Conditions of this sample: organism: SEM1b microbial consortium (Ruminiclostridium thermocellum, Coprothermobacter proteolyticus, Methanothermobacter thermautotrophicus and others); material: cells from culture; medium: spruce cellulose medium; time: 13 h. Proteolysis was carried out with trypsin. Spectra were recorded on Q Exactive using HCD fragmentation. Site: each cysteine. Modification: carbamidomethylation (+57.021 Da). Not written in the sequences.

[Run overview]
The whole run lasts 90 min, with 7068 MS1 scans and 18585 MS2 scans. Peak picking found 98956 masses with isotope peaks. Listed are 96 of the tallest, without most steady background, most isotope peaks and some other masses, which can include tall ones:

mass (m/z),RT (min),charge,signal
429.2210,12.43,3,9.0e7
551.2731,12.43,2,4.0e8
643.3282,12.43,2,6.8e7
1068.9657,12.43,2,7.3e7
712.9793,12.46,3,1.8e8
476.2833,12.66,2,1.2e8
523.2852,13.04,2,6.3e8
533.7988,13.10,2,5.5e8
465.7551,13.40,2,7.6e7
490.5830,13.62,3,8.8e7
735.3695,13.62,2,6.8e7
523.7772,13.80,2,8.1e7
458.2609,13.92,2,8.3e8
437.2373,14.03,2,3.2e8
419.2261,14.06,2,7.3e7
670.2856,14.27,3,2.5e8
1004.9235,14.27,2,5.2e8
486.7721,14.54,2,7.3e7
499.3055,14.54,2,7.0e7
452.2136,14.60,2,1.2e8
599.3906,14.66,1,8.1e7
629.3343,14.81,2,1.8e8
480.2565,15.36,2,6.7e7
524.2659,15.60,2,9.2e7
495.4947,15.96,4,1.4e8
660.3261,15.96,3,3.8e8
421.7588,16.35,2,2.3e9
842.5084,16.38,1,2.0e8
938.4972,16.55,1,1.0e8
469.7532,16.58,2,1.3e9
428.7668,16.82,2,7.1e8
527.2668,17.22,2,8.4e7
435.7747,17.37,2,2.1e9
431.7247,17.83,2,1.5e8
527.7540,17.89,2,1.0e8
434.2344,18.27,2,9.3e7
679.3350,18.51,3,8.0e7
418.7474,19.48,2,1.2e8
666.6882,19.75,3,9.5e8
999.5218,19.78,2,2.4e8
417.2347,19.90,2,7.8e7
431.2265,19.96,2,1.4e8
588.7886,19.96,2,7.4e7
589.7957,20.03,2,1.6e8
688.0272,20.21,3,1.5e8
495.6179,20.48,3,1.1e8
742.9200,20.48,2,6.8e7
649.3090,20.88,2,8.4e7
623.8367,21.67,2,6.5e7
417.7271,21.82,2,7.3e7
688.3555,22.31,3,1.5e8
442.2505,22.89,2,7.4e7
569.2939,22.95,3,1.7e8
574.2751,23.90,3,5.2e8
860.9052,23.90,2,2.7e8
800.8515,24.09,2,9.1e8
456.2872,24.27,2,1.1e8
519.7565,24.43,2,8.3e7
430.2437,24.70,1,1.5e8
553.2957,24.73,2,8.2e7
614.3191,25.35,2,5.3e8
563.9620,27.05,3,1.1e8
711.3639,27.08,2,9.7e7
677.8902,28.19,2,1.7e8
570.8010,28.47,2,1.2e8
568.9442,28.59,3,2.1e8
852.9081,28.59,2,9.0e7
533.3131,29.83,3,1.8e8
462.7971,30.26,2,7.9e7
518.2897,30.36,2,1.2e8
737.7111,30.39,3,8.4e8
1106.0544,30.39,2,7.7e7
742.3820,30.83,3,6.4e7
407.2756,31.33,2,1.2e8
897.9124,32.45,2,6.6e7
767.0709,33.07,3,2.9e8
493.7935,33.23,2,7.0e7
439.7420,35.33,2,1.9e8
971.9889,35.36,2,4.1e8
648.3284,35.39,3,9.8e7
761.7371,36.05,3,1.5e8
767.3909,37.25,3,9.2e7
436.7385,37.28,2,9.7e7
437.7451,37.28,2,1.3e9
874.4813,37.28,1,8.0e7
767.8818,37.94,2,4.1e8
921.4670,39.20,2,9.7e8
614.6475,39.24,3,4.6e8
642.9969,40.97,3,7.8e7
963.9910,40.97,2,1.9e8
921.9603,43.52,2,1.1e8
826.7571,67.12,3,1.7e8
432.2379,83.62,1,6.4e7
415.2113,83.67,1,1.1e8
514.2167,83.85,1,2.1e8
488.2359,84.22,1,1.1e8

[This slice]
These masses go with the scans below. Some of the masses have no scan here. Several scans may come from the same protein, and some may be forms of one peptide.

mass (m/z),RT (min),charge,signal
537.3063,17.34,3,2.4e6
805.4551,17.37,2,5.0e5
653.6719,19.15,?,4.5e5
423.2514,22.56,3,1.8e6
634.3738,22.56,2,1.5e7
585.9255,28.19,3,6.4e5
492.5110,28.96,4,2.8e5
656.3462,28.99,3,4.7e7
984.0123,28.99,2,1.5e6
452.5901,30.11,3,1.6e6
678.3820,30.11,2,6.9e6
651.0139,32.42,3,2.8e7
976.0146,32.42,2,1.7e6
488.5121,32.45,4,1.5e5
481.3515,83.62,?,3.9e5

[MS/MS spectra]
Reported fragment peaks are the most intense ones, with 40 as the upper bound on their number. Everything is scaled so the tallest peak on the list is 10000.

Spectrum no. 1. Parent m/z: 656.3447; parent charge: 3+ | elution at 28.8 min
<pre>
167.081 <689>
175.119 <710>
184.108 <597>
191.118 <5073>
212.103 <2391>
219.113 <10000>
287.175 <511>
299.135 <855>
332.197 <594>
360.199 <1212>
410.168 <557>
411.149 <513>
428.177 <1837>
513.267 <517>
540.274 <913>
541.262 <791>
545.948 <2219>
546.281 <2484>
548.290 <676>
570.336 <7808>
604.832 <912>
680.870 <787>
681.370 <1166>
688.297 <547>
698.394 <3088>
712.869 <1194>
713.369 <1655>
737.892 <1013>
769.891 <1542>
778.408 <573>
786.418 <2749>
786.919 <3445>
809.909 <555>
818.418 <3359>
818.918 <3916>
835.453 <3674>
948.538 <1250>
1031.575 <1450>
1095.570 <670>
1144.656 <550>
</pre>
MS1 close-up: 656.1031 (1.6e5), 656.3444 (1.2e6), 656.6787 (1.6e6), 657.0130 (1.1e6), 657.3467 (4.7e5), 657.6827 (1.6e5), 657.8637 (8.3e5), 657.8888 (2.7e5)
Peak assignments: 175.119 -> y1 +R, 360.199 -> y4 +GGA, 570.336 -> y6 +PL, 698.394 -> y7 +Q, 835.453 -> y8 +H, 948.538 -> y9 +I, 1095.570 -> y10 +M[Oxidation], 548.290 -> y10(2+), 604.832 -> y11(2+) +I, 712.869 -> y13(2+) +SE, 769.891 -> y14(2+) +N, 818.418 -> y15(2+) +P, 545.948 -> y15(3+), 219.113 -> b2 +FA, 332.197 -> b3 +L, 681.370 -> y7-17, 1031.575 -> y10-64, 1144.656 -> y11-64, 680.870 -> y13-64(2+), 737.892 -> y14-64(2+), 786.418 -> y15-64(2+), 809.909 -> y15-17(2+), 191.118 -> a2, 184.108 -> PN-28 internal, 212.103 -> PN internal, 299.135 -> PNS internal, 428.177 -> PNSE internal, 541.262 -> PNSEI internal, 688.297 -> PNSEIM[Oxidation] internal, 546.281 -> y15(3+) M+1, 713.369 -> y13(2+) M+1, 786.919 -> y15-64(2+) M+1, 818.918 -> y15(2+) M+1
Rank 1: FALPNSEIM[Oxidation]IHQPLGGAR [high]

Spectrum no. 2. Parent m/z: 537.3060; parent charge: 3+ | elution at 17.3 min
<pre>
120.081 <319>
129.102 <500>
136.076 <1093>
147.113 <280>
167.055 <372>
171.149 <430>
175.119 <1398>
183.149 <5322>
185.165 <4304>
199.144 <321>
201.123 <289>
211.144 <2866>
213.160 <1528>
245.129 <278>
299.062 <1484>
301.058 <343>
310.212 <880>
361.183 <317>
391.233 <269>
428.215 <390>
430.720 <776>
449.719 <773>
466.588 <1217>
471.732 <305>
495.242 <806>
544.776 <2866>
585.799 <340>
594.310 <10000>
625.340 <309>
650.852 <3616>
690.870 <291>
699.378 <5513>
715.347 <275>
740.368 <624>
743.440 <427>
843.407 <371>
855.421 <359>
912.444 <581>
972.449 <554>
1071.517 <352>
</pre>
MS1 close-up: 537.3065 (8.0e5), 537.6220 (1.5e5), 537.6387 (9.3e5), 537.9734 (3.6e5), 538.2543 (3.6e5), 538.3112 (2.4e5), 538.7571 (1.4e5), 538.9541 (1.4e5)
Peak assignments: 175.119 -> y1 +R, 361.183 -> y3 +GE, 430.720 -> y7(2+), 495.242 -> y8(2+) +E, 544.776 -> y9(2+) +V, 594.310 -> y10(2+) +V, 650.852 -> y11(2+) +I, 699.378 -> y12(2+) +P, 466.588 -> y12(3+), 213.160 -> b2 +LV, 310.212 -> b3 +P, 715.347 -> y6-17, 843.407 -> y7-17, 972.449 -> y8-17, 1071.517 -> y9-17, 585.799 -> y10-17(2+), 690.870 -> y12-17(2+), 185.165 -> a2, 171.149 -> VV-28 internal, 183.149 -> PI-28 internal, 199.144 -> VV internal, 211.144 -> PI internal
Rank 1: LVPIVVEQTNRGER [high]

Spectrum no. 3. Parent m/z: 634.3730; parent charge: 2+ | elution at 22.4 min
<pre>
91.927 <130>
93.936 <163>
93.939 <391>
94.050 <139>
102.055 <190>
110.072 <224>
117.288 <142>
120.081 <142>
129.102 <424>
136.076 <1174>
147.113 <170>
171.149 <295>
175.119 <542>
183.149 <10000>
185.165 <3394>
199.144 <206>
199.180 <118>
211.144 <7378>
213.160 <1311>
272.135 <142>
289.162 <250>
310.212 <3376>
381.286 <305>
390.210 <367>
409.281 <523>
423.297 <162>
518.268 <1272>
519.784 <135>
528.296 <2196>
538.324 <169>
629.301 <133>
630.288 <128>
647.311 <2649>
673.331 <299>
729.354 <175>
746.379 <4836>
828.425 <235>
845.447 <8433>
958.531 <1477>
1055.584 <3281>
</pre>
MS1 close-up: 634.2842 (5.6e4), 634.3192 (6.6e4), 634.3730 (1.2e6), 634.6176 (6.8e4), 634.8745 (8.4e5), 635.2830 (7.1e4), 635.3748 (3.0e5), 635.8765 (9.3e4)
Relative to scan 2, the neutral mass is about 342.16 Da lighter. Recurring here: scan 2's b2, b3 and y1. Shifted by that mass, divided by the ion's charge: that scan's y12(2+) to 528.296 (y9(2+) here).
Peak assignments: 175.119 -> y1 +R, 289.162 -> y2 +N, 390.210 -> y3 +T, 518.268 -> y4 +Q, 647.311 -> y5 +E, 746.379 -> y6 +V, 845.447 -> y7 +V, 958.531 -> y8 +I, 1055.584 -> y9 +P, 528.296 -> y9(2+), 213.160 -> b2 +LV, 310.212 -> b3 +P, 423.297 -> b4 +I, 272.135 -> y2-17, 629.301 -> y5-18, 630.288 -> y5-17, 729.354 -> y6-17, 828.425 -> y7-17, 519.784 -> y9-17(2+), 185.165 -> a2, 171.149 -> VV-28 internal, 183.149 -> PI-28 internal, 199.144 -> VV internal, 211.144 -> PI internal, 409.281 -> VPIV internal, 538.324 -> PIVVE internal, 102.055 -> Imm-E
Rank 1: LVPIVVEQTNR [high]

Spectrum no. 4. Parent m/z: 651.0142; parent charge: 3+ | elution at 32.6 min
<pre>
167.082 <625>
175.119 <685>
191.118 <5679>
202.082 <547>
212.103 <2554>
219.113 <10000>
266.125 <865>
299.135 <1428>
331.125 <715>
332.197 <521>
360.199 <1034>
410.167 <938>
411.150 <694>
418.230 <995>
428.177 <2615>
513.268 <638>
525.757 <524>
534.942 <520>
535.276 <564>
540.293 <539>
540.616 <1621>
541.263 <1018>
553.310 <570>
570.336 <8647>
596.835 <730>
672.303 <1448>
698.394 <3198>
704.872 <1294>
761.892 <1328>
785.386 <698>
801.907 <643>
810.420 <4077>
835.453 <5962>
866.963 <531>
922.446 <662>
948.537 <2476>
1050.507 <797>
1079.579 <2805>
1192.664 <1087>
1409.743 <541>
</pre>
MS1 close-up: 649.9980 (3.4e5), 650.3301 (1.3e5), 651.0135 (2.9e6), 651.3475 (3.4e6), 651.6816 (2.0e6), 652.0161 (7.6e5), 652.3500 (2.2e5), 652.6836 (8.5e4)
Against scan 1, the neutral mass is about 15.99 Da lighter. Shared peaks include that scan's b2, b3, y1, y4, y6, y7, y8 and y9. Shifted by that mass, divided by the ion's charge: that scan's y10 to 1079.579, y10(2+) to 540.293, y11(2+) to 596.835, y13(2+) to 704.872, y14(2+) to 761.892.
Peak assignments: 175.119 -> y1 +R, 360.199 -> y4 +GGA, 570.336 -> y6 +PL, 698.394 -> y7 +Q, 835.453 -> y8 +H, 418.230 -> y8(2+), 948.537 -> y9 +I, 1079.579 -> y10 +M, 540.293 -> y10(2+), 1192.664 -> y11 +I, 596.835 -> y11(2+), 704.872 -> y13(2+) +SE, 761.892 -> y14(2+) +N, 810.420 -> y15(2+) +P, 540.616 -> y15(3+), 866.963 -> y16(2+) +L, 219.113 -> b2 +FA, 332.197 -> b3 +L, 553.310 -> y6-17, 801.907 -> y15-17(2+), 191.118 -> a2, 202.082 -> NS internal, 212.103 -> PN internal, 266.125 -> HQ internal, 299.135 -> PNS internal, 331.125 -> NSE internal, 428.177 -> PNSE internal, 541.263 -> PNSEI internal, 672.303 -> PNSEIM internal
Rank 1: FALPNSEIMIHQPLGGAR [high]

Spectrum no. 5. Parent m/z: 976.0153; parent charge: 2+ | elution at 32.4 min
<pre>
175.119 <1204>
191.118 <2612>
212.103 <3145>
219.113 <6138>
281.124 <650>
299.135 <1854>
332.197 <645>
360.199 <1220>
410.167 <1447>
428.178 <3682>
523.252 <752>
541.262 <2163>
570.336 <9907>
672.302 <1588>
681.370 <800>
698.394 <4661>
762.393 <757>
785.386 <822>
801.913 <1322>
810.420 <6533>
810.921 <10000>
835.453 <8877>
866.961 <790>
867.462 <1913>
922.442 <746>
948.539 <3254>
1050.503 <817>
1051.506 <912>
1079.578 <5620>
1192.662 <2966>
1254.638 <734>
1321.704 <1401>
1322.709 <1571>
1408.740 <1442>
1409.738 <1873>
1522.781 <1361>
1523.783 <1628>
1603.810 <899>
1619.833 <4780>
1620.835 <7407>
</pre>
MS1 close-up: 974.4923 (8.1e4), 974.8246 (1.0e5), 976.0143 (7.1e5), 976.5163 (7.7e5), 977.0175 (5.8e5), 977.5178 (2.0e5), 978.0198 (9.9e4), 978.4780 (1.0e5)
Same neutral mass as scan 4, at another charge and at about the same time. Shared peaks include scan 4's y6, y7, y8, y9, y10, y11, y15(2+) and y16(2+).
Peak assignments: 175.119 -> y1 +R, 360.199 -> y4 +GGA, 570.336 -> y6 +PL, 698.394 -> y7 +Q, 835.453 -> y8 +H, 948.539 -> y9 +I, 1079.578 -> y10 +M, 1192.662 -> y11 +I, 1321.704 -> y12 +E, 1408.740 -> y13 +S, 1522.781 -> y14 +N, 1619.833 -> y15 +P, 810.420 -> y15(2+), 866.961 -> y16(2+) +L, 219.113 -> b2 +FA, 332.197 -> b3 +L, 681.370 -> y7-17, 801.913 -> y15-17(2+), 191.118 -> a2, 212.103 -> PN internal, 281.124 -> PNS-18 internal, 299.135 -> PNS internal, 428.178 -> PNSE internal, 541.262 -> PNSEI internal, 672.302 -> PNSEIM internal, 810.921 -> y15(2+) M+1, 1322.709 -> y12 M+1, 1409.738 -> y13 M+1, 1523.783 -> y14 M+1, 1620.835 -> y15 M+1
Rank 1: FALPNSEIMIHQPLGGAR [high]

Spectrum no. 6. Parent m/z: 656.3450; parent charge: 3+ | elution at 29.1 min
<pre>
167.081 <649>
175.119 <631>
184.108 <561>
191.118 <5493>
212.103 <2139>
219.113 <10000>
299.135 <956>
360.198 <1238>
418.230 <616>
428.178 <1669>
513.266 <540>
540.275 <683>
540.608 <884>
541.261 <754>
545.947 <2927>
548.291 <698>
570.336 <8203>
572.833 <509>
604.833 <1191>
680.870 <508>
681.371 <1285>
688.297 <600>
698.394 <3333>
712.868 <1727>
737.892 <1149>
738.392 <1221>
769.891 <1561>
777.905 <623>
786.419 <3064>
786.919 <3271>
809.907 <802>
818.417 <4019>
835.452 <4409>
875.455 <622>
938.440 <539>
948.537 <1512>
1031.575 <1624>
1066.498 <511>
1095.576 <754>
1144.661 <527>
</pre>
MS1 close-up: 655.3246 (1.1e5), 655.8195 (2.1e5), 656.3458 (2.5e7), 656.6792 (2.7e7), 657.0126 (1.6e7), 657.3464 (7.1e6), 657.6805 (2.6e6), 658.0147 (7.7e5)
Same precursor as scan 1 and at about the same time. Shared peaks include that scan's y9, y10, y10(2+), y11(2+), y13(2+), y14(2+), y15(2+) and y15(3+).
Peak assignments: 175.119 -> y1 +R, 360.198 -> y4 +GGA, 570.336 -> y6 +PL, 698.394 -> y7 +Q, 835.452 -> y8 +H, 418.230 -> y8(2+), 948.537 -> y9 +I, 1095.576 -> y10 +M[Oxidation], 548.291 -> y10(2+), 604.833 -> y11(2+) +I, 712.868 -> y13(2+) +SE, 769.891 -> y14(2+) +N, 818.417 -> y15(2+) +P, 545.947 -> y15(3+), 219.113 -> b2 +FA, 681.371 -> y7-17, 1031.575 -> y10-64, 1144.661 -> y11-64, 572.833 -> y11-64(2+), 680.870 -> y13-64(2+), 737.892 -> y14-64(2+), 786.419 -> y15-64(2+), 809.907 -> y15-17(2+), 191.118 -> a2, 184.108 -> PN-28 internal, 212.103 -> PN internal, 299.135 -> PNS internal, 428.178 -> PNSE internal, 541.261 -> PNSEI internal, 688.297 -> PNSEIM[Oxidation] internal, 738.392 -> y14-64(2+) M+1, 786.919 -> y15-64(2+) M+1
Rank 1: FALPNSEIM[Oxidation]IHQPLGGAR [high]

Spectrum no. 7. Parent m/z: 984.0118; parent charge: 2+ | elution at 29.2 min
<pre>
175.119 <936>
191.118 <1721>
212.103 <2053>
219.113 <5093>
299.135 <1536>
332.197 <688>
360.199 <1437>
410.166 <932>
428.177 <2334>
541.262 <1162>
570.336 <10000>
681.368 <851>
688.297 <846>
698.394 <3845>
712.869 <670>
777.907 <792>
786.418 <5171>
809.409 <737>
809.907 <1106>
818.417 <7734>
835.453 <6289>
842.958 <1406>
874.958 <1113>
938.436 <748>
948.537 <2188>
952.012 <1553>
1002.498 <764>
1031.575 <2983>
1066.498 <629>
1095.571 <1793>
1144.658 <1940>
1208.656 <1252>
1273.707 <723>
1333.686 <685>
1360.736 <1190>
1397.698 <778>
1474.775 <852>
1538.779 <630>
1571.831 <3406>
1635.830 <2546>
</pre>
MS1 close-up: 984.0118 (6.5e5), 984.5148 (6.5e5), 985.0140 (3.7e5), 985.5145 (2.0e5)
Same neutral mass as scan 1, in a different charge state and at about the same time. The peaks in common include that scan's y4, y6, y7, y8, y9, y10, y13(2+) and y15(2+).
Peak assignments: 175.119 -> y1 +R, 360.199 -> y4 +GGA, 570.336 -> y6 +PL, 698.394 -> y7 +Q, 835.453 -> y8 +H, 948.537 -> y9 +I, 1095.571 -> y10 +M[Oxidation], 1208.656 -> y11 +I, 712.869 -> y13(2+) +SE, 1538.779 -> y14 +N, 1635.830 -> y15 +P, 818.417 -> y15(2+), 874.958 -> y16(2+) +L, 219.113 -> b2 +FA, 332.197 -> b3 +L, 1397.698 -> b12, 681.368 -> y7-17, 1031.575 -> y10-64, 1144.658 -> y11-64, 1273.707 -> y12-64, 1360.736 -> y13-64, 1474.775 -> y14-64, 1571.831 -> y15-64, 786.418 -> y15-64(2+), 809.409 -> y15-18(2+), 809.907 -> y15-17(2+), 842.958 -> y16-64(2+), 1333.686 -> b12-64, 191.118 -> a2, 952.012 -> parent-64(2+), 212.103 -> PN internal, 299.135 -> PNS internal, 428.177 -> PNSE internal, 541.262 -> PNSEI internal, 688.297 -> PNSEIM[Oxidation] internal
Rank 1: FALPNSEIM[Oxidation]IHQPLGGAR [high]

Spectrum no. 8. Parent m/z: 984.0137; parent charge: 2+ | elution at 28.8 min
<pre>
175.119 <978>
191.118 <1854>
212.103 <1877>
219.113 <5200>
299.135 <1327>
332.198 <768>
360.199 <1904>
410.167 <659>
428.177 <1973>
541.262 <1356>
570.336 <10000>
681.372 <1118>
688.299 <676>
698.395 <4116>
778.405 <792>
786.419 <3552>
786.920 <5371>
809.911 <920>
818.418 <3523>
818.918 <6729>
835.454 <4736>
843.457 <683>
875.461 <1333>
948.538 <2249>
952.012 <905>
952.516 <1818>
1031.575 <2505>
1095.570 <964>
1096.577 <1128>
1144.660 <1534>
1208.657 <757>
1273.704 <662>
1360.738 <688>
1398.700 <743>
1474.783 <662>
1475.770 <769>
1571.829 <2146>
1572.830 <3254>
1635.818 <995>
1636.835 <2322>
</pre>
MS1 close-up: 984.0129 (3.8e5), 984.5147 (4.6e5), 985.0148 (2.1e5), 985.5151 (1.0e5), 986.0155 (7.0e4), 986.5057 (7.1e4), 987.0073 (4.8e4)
Same neutral mass as scan 6, at another charge and at about the same time. Recurring here: scan 6's y1, y4, y6, y7, y8, y9, y10 and y15(2+).
Peak assignments: 175.119 -> y1 +R, 360.199 -> y4 +GGA, 570.336 -> y6 +PL, 698.395 -> y7 +Q, 835.454 -> y8 +H, 948.538 -> y9 +I, 1095.570 -> y10 +M[Oxidation], 1208.657 -> y11 +I, 1635.818 -> y15, 818.418 -> y15(2+), 219.113 -> b2 +FA, 332.198 -> b3 +L, 681.372 -> y7-17, 1031.575 -> y10-64, 1144.660 -> y11-64, 1273.704 -> y12-64, 1360.738 -> y13-64, 1474.783 -> y14-64, 1571.829 -> y15-64, 786.419 -> y15-64(2+), 809.911 -> y15-17(2+), 191.118 -> a2, 952.012 -> parent-64(2+), 212.103 -> PN internal, 299.135 -> PNS internal, 428.177 -> PNSE internal, 541.262 -> PNSEI internal, 688.299 -> PNSEIM[Oxidation] internal, 786.920 -> y15-64(2+) M+1, 818.918 -> y15(2+) M+1, 952.516 -> parent-64(2+) M+1, 1096.577 -> y10 M+1, 1572.830 -> y15-64 M+1
Rank 1: FALPNSEIM[Oxidation]IHQPLGGAR [high]

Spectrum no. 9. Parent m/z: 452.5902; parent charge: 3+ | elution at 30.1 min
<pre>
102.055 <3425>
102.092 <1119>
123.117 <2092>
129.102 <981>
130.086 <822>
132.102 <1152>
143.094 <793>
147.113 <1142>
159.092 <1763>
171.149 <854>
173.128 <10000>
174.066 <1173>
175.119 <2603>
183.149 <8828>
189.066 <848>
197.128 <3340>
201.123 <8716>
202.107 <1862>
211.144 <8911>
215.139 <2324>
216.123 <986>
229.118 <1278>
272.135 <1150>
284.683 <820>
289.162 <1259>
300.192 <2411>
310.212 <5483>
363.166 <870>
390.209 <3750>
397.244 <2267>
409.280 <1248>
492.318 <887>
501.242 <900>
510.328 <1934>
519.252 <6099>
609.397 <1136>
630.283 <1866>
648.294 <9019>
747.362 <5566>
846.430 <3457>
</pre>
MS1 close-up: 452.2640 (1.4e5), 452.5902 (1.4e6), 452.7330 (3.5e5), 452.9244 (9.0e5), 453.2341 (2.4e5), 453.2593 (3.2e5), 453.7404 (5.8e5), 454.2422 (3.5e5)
Relative to scan 3, this peptide measures about 88.02 Da heavier. The peaks in common include that scan's y1, y2 and y3.
Peak assignments: 175.119 -> y1 +R, 289.162 -> y2 +N, 390.209 -> y3 +T, 519.252 -> y4 +Q[Deamidated], 648.294 -> y5 +E, 747.362 -> y6 +V, 846.430 -> y7 +V, 201.123 -> b2 +SL, 300.192 -> b3 +V, 397.244 -> b4 +P, 510.328 -> b5 +I, 609.397 -> b6 +V, 272.135 -> y2-17, 501.242 -> y4-18, 630.283 -> y5-18, 492.318 -> b5-18, 173.128 -> a2, 183.149 -> PI-28 internal, 197.128 -> VP internal, 211.144 -> PI internal, 229.118 -> VE internal, 310.212 -> LVP internal, 409.280 -> VPIV internal, 102.055 -> Imm-E
Rank 1: SLVPIVVEQ[Deamidated]TNR [high]

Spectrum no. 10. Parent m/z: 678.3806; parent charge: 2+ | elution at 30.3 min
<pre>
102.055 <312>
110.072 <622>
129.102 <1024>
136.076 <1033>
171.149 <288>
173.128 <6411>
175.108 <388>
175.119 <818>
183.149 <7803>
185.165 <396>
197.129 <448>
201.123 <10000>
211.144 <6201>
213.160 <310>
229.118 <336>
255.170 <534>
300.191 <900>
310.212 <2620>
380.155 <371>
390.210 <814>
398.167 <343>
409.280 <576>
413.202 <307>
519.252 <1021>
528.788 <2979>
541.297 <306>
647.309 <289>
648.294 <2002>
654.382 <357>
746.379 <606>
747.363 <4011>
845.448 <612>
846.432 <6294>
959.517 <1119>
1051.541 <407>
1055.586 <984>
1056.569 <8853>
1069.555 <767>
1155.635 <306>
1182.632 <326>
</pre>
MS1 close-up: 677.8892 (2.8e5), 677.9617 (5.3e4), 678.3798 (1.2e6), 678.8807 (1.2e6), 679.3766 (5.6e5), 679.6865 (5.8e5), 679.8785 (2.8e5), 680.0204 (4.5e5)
The same neutral mass as scan 9, at another charge and at about the same time. Shared peaks include scan 9's b2, b3, y1, y3, y4, y5, y6 and y7.
Peak assignments: 175.119 -> y1 +R, 390.210 -> y3 +TN, 519.252 -> y4 +Q[Deamidated], 648.294 -> y5 +E, 747.363 -> y6 +V, 846.432 -> y7 +V, 959.517 -> y8 +I, 1056.569 -> y9 +P, 528.788 -> y9(2+), 1155.635 -> y10 +V, 201.123 -> b2 +SL, 300.191 -> b3 +V, 173.128 -> a2, 183.149 -> PI-28 internal, 185.165 -> LV-28 internal, 197.129 -> VP internal, 211.144 -> PI internal, 213.160 -> LV internal, 229.118 -> VE internal, 310.212 -> LVP internal, 409.280 -> VPIV internal, 102.055 -> Imm-E
Rank 1: SLVPIVVEQ[Deamidated]TNR [fairly high]

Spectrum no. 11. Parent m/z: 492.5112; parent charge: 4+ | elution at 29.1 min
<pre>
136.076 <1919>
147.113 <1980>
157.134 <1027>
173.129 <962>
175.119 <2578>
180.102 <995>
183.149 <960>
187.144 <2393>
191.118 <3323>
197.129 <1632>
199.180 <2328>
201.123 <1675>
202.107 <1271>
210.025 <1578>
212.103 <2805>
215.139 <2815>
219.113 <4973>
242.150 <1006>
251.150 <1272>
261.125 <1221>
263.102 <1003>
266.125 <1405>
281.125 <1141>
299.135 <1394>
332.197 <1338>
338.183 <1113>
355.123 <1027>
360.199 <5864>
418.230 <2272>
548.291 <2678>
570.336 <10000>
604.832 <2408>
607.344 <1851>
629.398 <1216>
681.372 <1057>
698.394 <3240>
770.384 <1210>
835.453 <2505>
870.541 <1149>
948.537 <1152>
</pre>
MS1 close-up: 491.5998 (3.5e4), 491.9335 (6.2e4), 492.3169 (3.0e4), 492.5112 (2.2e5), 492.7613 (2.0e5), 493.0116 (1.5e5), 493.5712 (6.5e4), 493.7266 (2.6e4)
Same neutral mass as scan 6, at another charge and at about the same time. Shared peaks include that scan's y4, y6, y7, y8, y8(2+), y9, y10(2+) and y11(2+).
Peak assignments: 175.119 -> y1 +R, 360.199 -> y4 +GGA, 570.336 -> y6 +PL, 698.394 -> y7 +Q, 835.453 -> y8 +H, 418.230 -> y8(2+), 948.537 -> y9 +I, 548.291 -> y10(2+) +M[Oxidation], 604.832 -> y11(2+) +I, 219.113 -> b2 +FA, 332.197 -> b3 +L, 681.372 -> y7-17, 191.118 -> a2, 212.103 -> PN internal, 251.150 -> IH internal, 261.125 -> IM[Oxidation] internal, 266.125 -> HQ internal, 281.125 -> PNS-18 internal, 299.135 -> PNS internal
Rank 1: FALPNSEIM[Oxidation]IHQPLGGAR [high]

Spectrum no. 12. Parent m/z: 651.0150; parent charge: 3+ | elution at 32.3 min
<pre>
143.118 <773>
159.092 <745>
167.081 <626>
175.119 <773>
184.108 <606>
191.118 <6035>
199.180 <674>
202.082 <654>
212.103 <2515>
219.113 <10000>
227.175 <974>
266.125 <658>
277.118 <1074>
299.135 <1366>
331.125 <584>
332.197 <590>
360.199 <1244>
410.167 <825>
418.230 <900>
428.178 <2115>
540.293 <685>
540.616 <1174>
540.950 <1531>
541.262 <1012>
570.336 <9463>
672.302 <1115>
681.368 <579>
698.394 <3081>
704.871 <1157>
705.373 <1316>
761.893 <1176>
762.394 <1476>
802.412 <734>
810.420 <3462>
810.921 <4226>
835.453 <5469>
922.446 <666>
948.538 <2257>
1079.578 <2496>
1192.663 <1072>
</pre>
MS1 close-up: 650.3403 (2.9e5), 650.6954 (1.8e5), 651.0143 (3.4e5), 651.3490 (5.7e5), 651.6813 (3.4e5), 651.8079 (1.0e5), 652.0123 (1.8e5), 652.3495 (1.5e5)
The same precursor as scan 4 and at about the same time. The peaks in common include that scan's y9, y10, y10(2+), y11, y13(2+), y14(2+), y15(2+) and y15(3+).
Peak assignments: 175.119 -> y1 +R, 360.199 -> y4 +GGA, 570.336 -> y6 +PL, 698.394 -> y7 +Q, 835.453 -> y8 +H, 418.230 -> y8(2+), 948.538 -> y9 +I, 1079.578 -> y10 +M, 540.293 -> y10(2+), 1192.663 -> y11 +I, 704.871 -> y13(2+) +SE, 761.893 -> y14(2+) +N, 810.420 -> y15(2+) +P, 540.616 -> y15(3+), 219.113 -> b2 +FA, 332.197 -> b3 +L, 681.368 -> y7-17, 191.118 -> a2, 184.108 -> PN-28 internal, 202.082 -> NS internal, 212.103 -> PN internal, 266.125 -> HQ internal, 299.135 -> PNS internal, 331.125 -> NSE internal, 428.178 -> PNSE internal, 541.262 -> PNSEI internal, 672.302 -> PNSEIM internal, 540.950 -> y15(3+) M+1, 705.373 -> y13(2+) M+1, 762.394 -> y14(2+) M+1, 810.921 -> y15(2+) M+1
Rank 1: FALPNSEIMIHQPLGGAR [high]

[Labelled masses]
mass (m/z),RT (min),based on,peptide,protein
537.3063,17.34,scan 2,LVPIVVEQTNRGER,clpP
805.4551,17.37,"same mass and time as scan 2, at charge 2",LVPIVVEQTNRGER,clpP
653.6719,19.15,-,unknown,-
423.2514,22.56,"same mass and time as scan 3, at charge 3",LVPIVVEQTNR,clpP
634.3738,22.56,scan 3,LVPIVVEQTNR,clpP
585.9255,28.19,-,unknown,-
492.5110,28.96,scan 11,FALPNSEIM[Oxidation]IHQPLGGAR,clpP
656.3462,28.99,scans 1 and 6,FALPNSEIM[Oxidation]IHQPLGGAR,clpP
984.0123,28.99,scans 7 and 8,FALPNSEIM[Oxidation]IHQPLGGAR,clpP
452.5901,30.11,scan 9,SLVPIVVEQ[Deamidated]TNR,clpP
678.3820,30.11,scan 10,SLVPIVVEQ[Deamidated]TNR,clpP
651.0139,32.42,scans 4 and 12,FALPNSEIMIHQPLGGAR,clpP
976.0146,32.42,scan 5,FALPNSEIMIHQPLGGAR,clpP
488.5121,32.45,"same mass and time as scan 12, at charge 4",FALPNSEIMIHQPLGGAR,clpP
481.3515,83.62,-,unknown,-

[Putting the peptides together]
- Scans 1, 2, 3, 4, 5, 6, 7, 8, 9, 10, 11 and 12: 4 peptides of ATP-dependent Clp protease proteolytic subunit (clpP, A3DJ10, Acetivibrio thermocellus). These scans cover residues 2-16 and 113-130 of its 194 residues.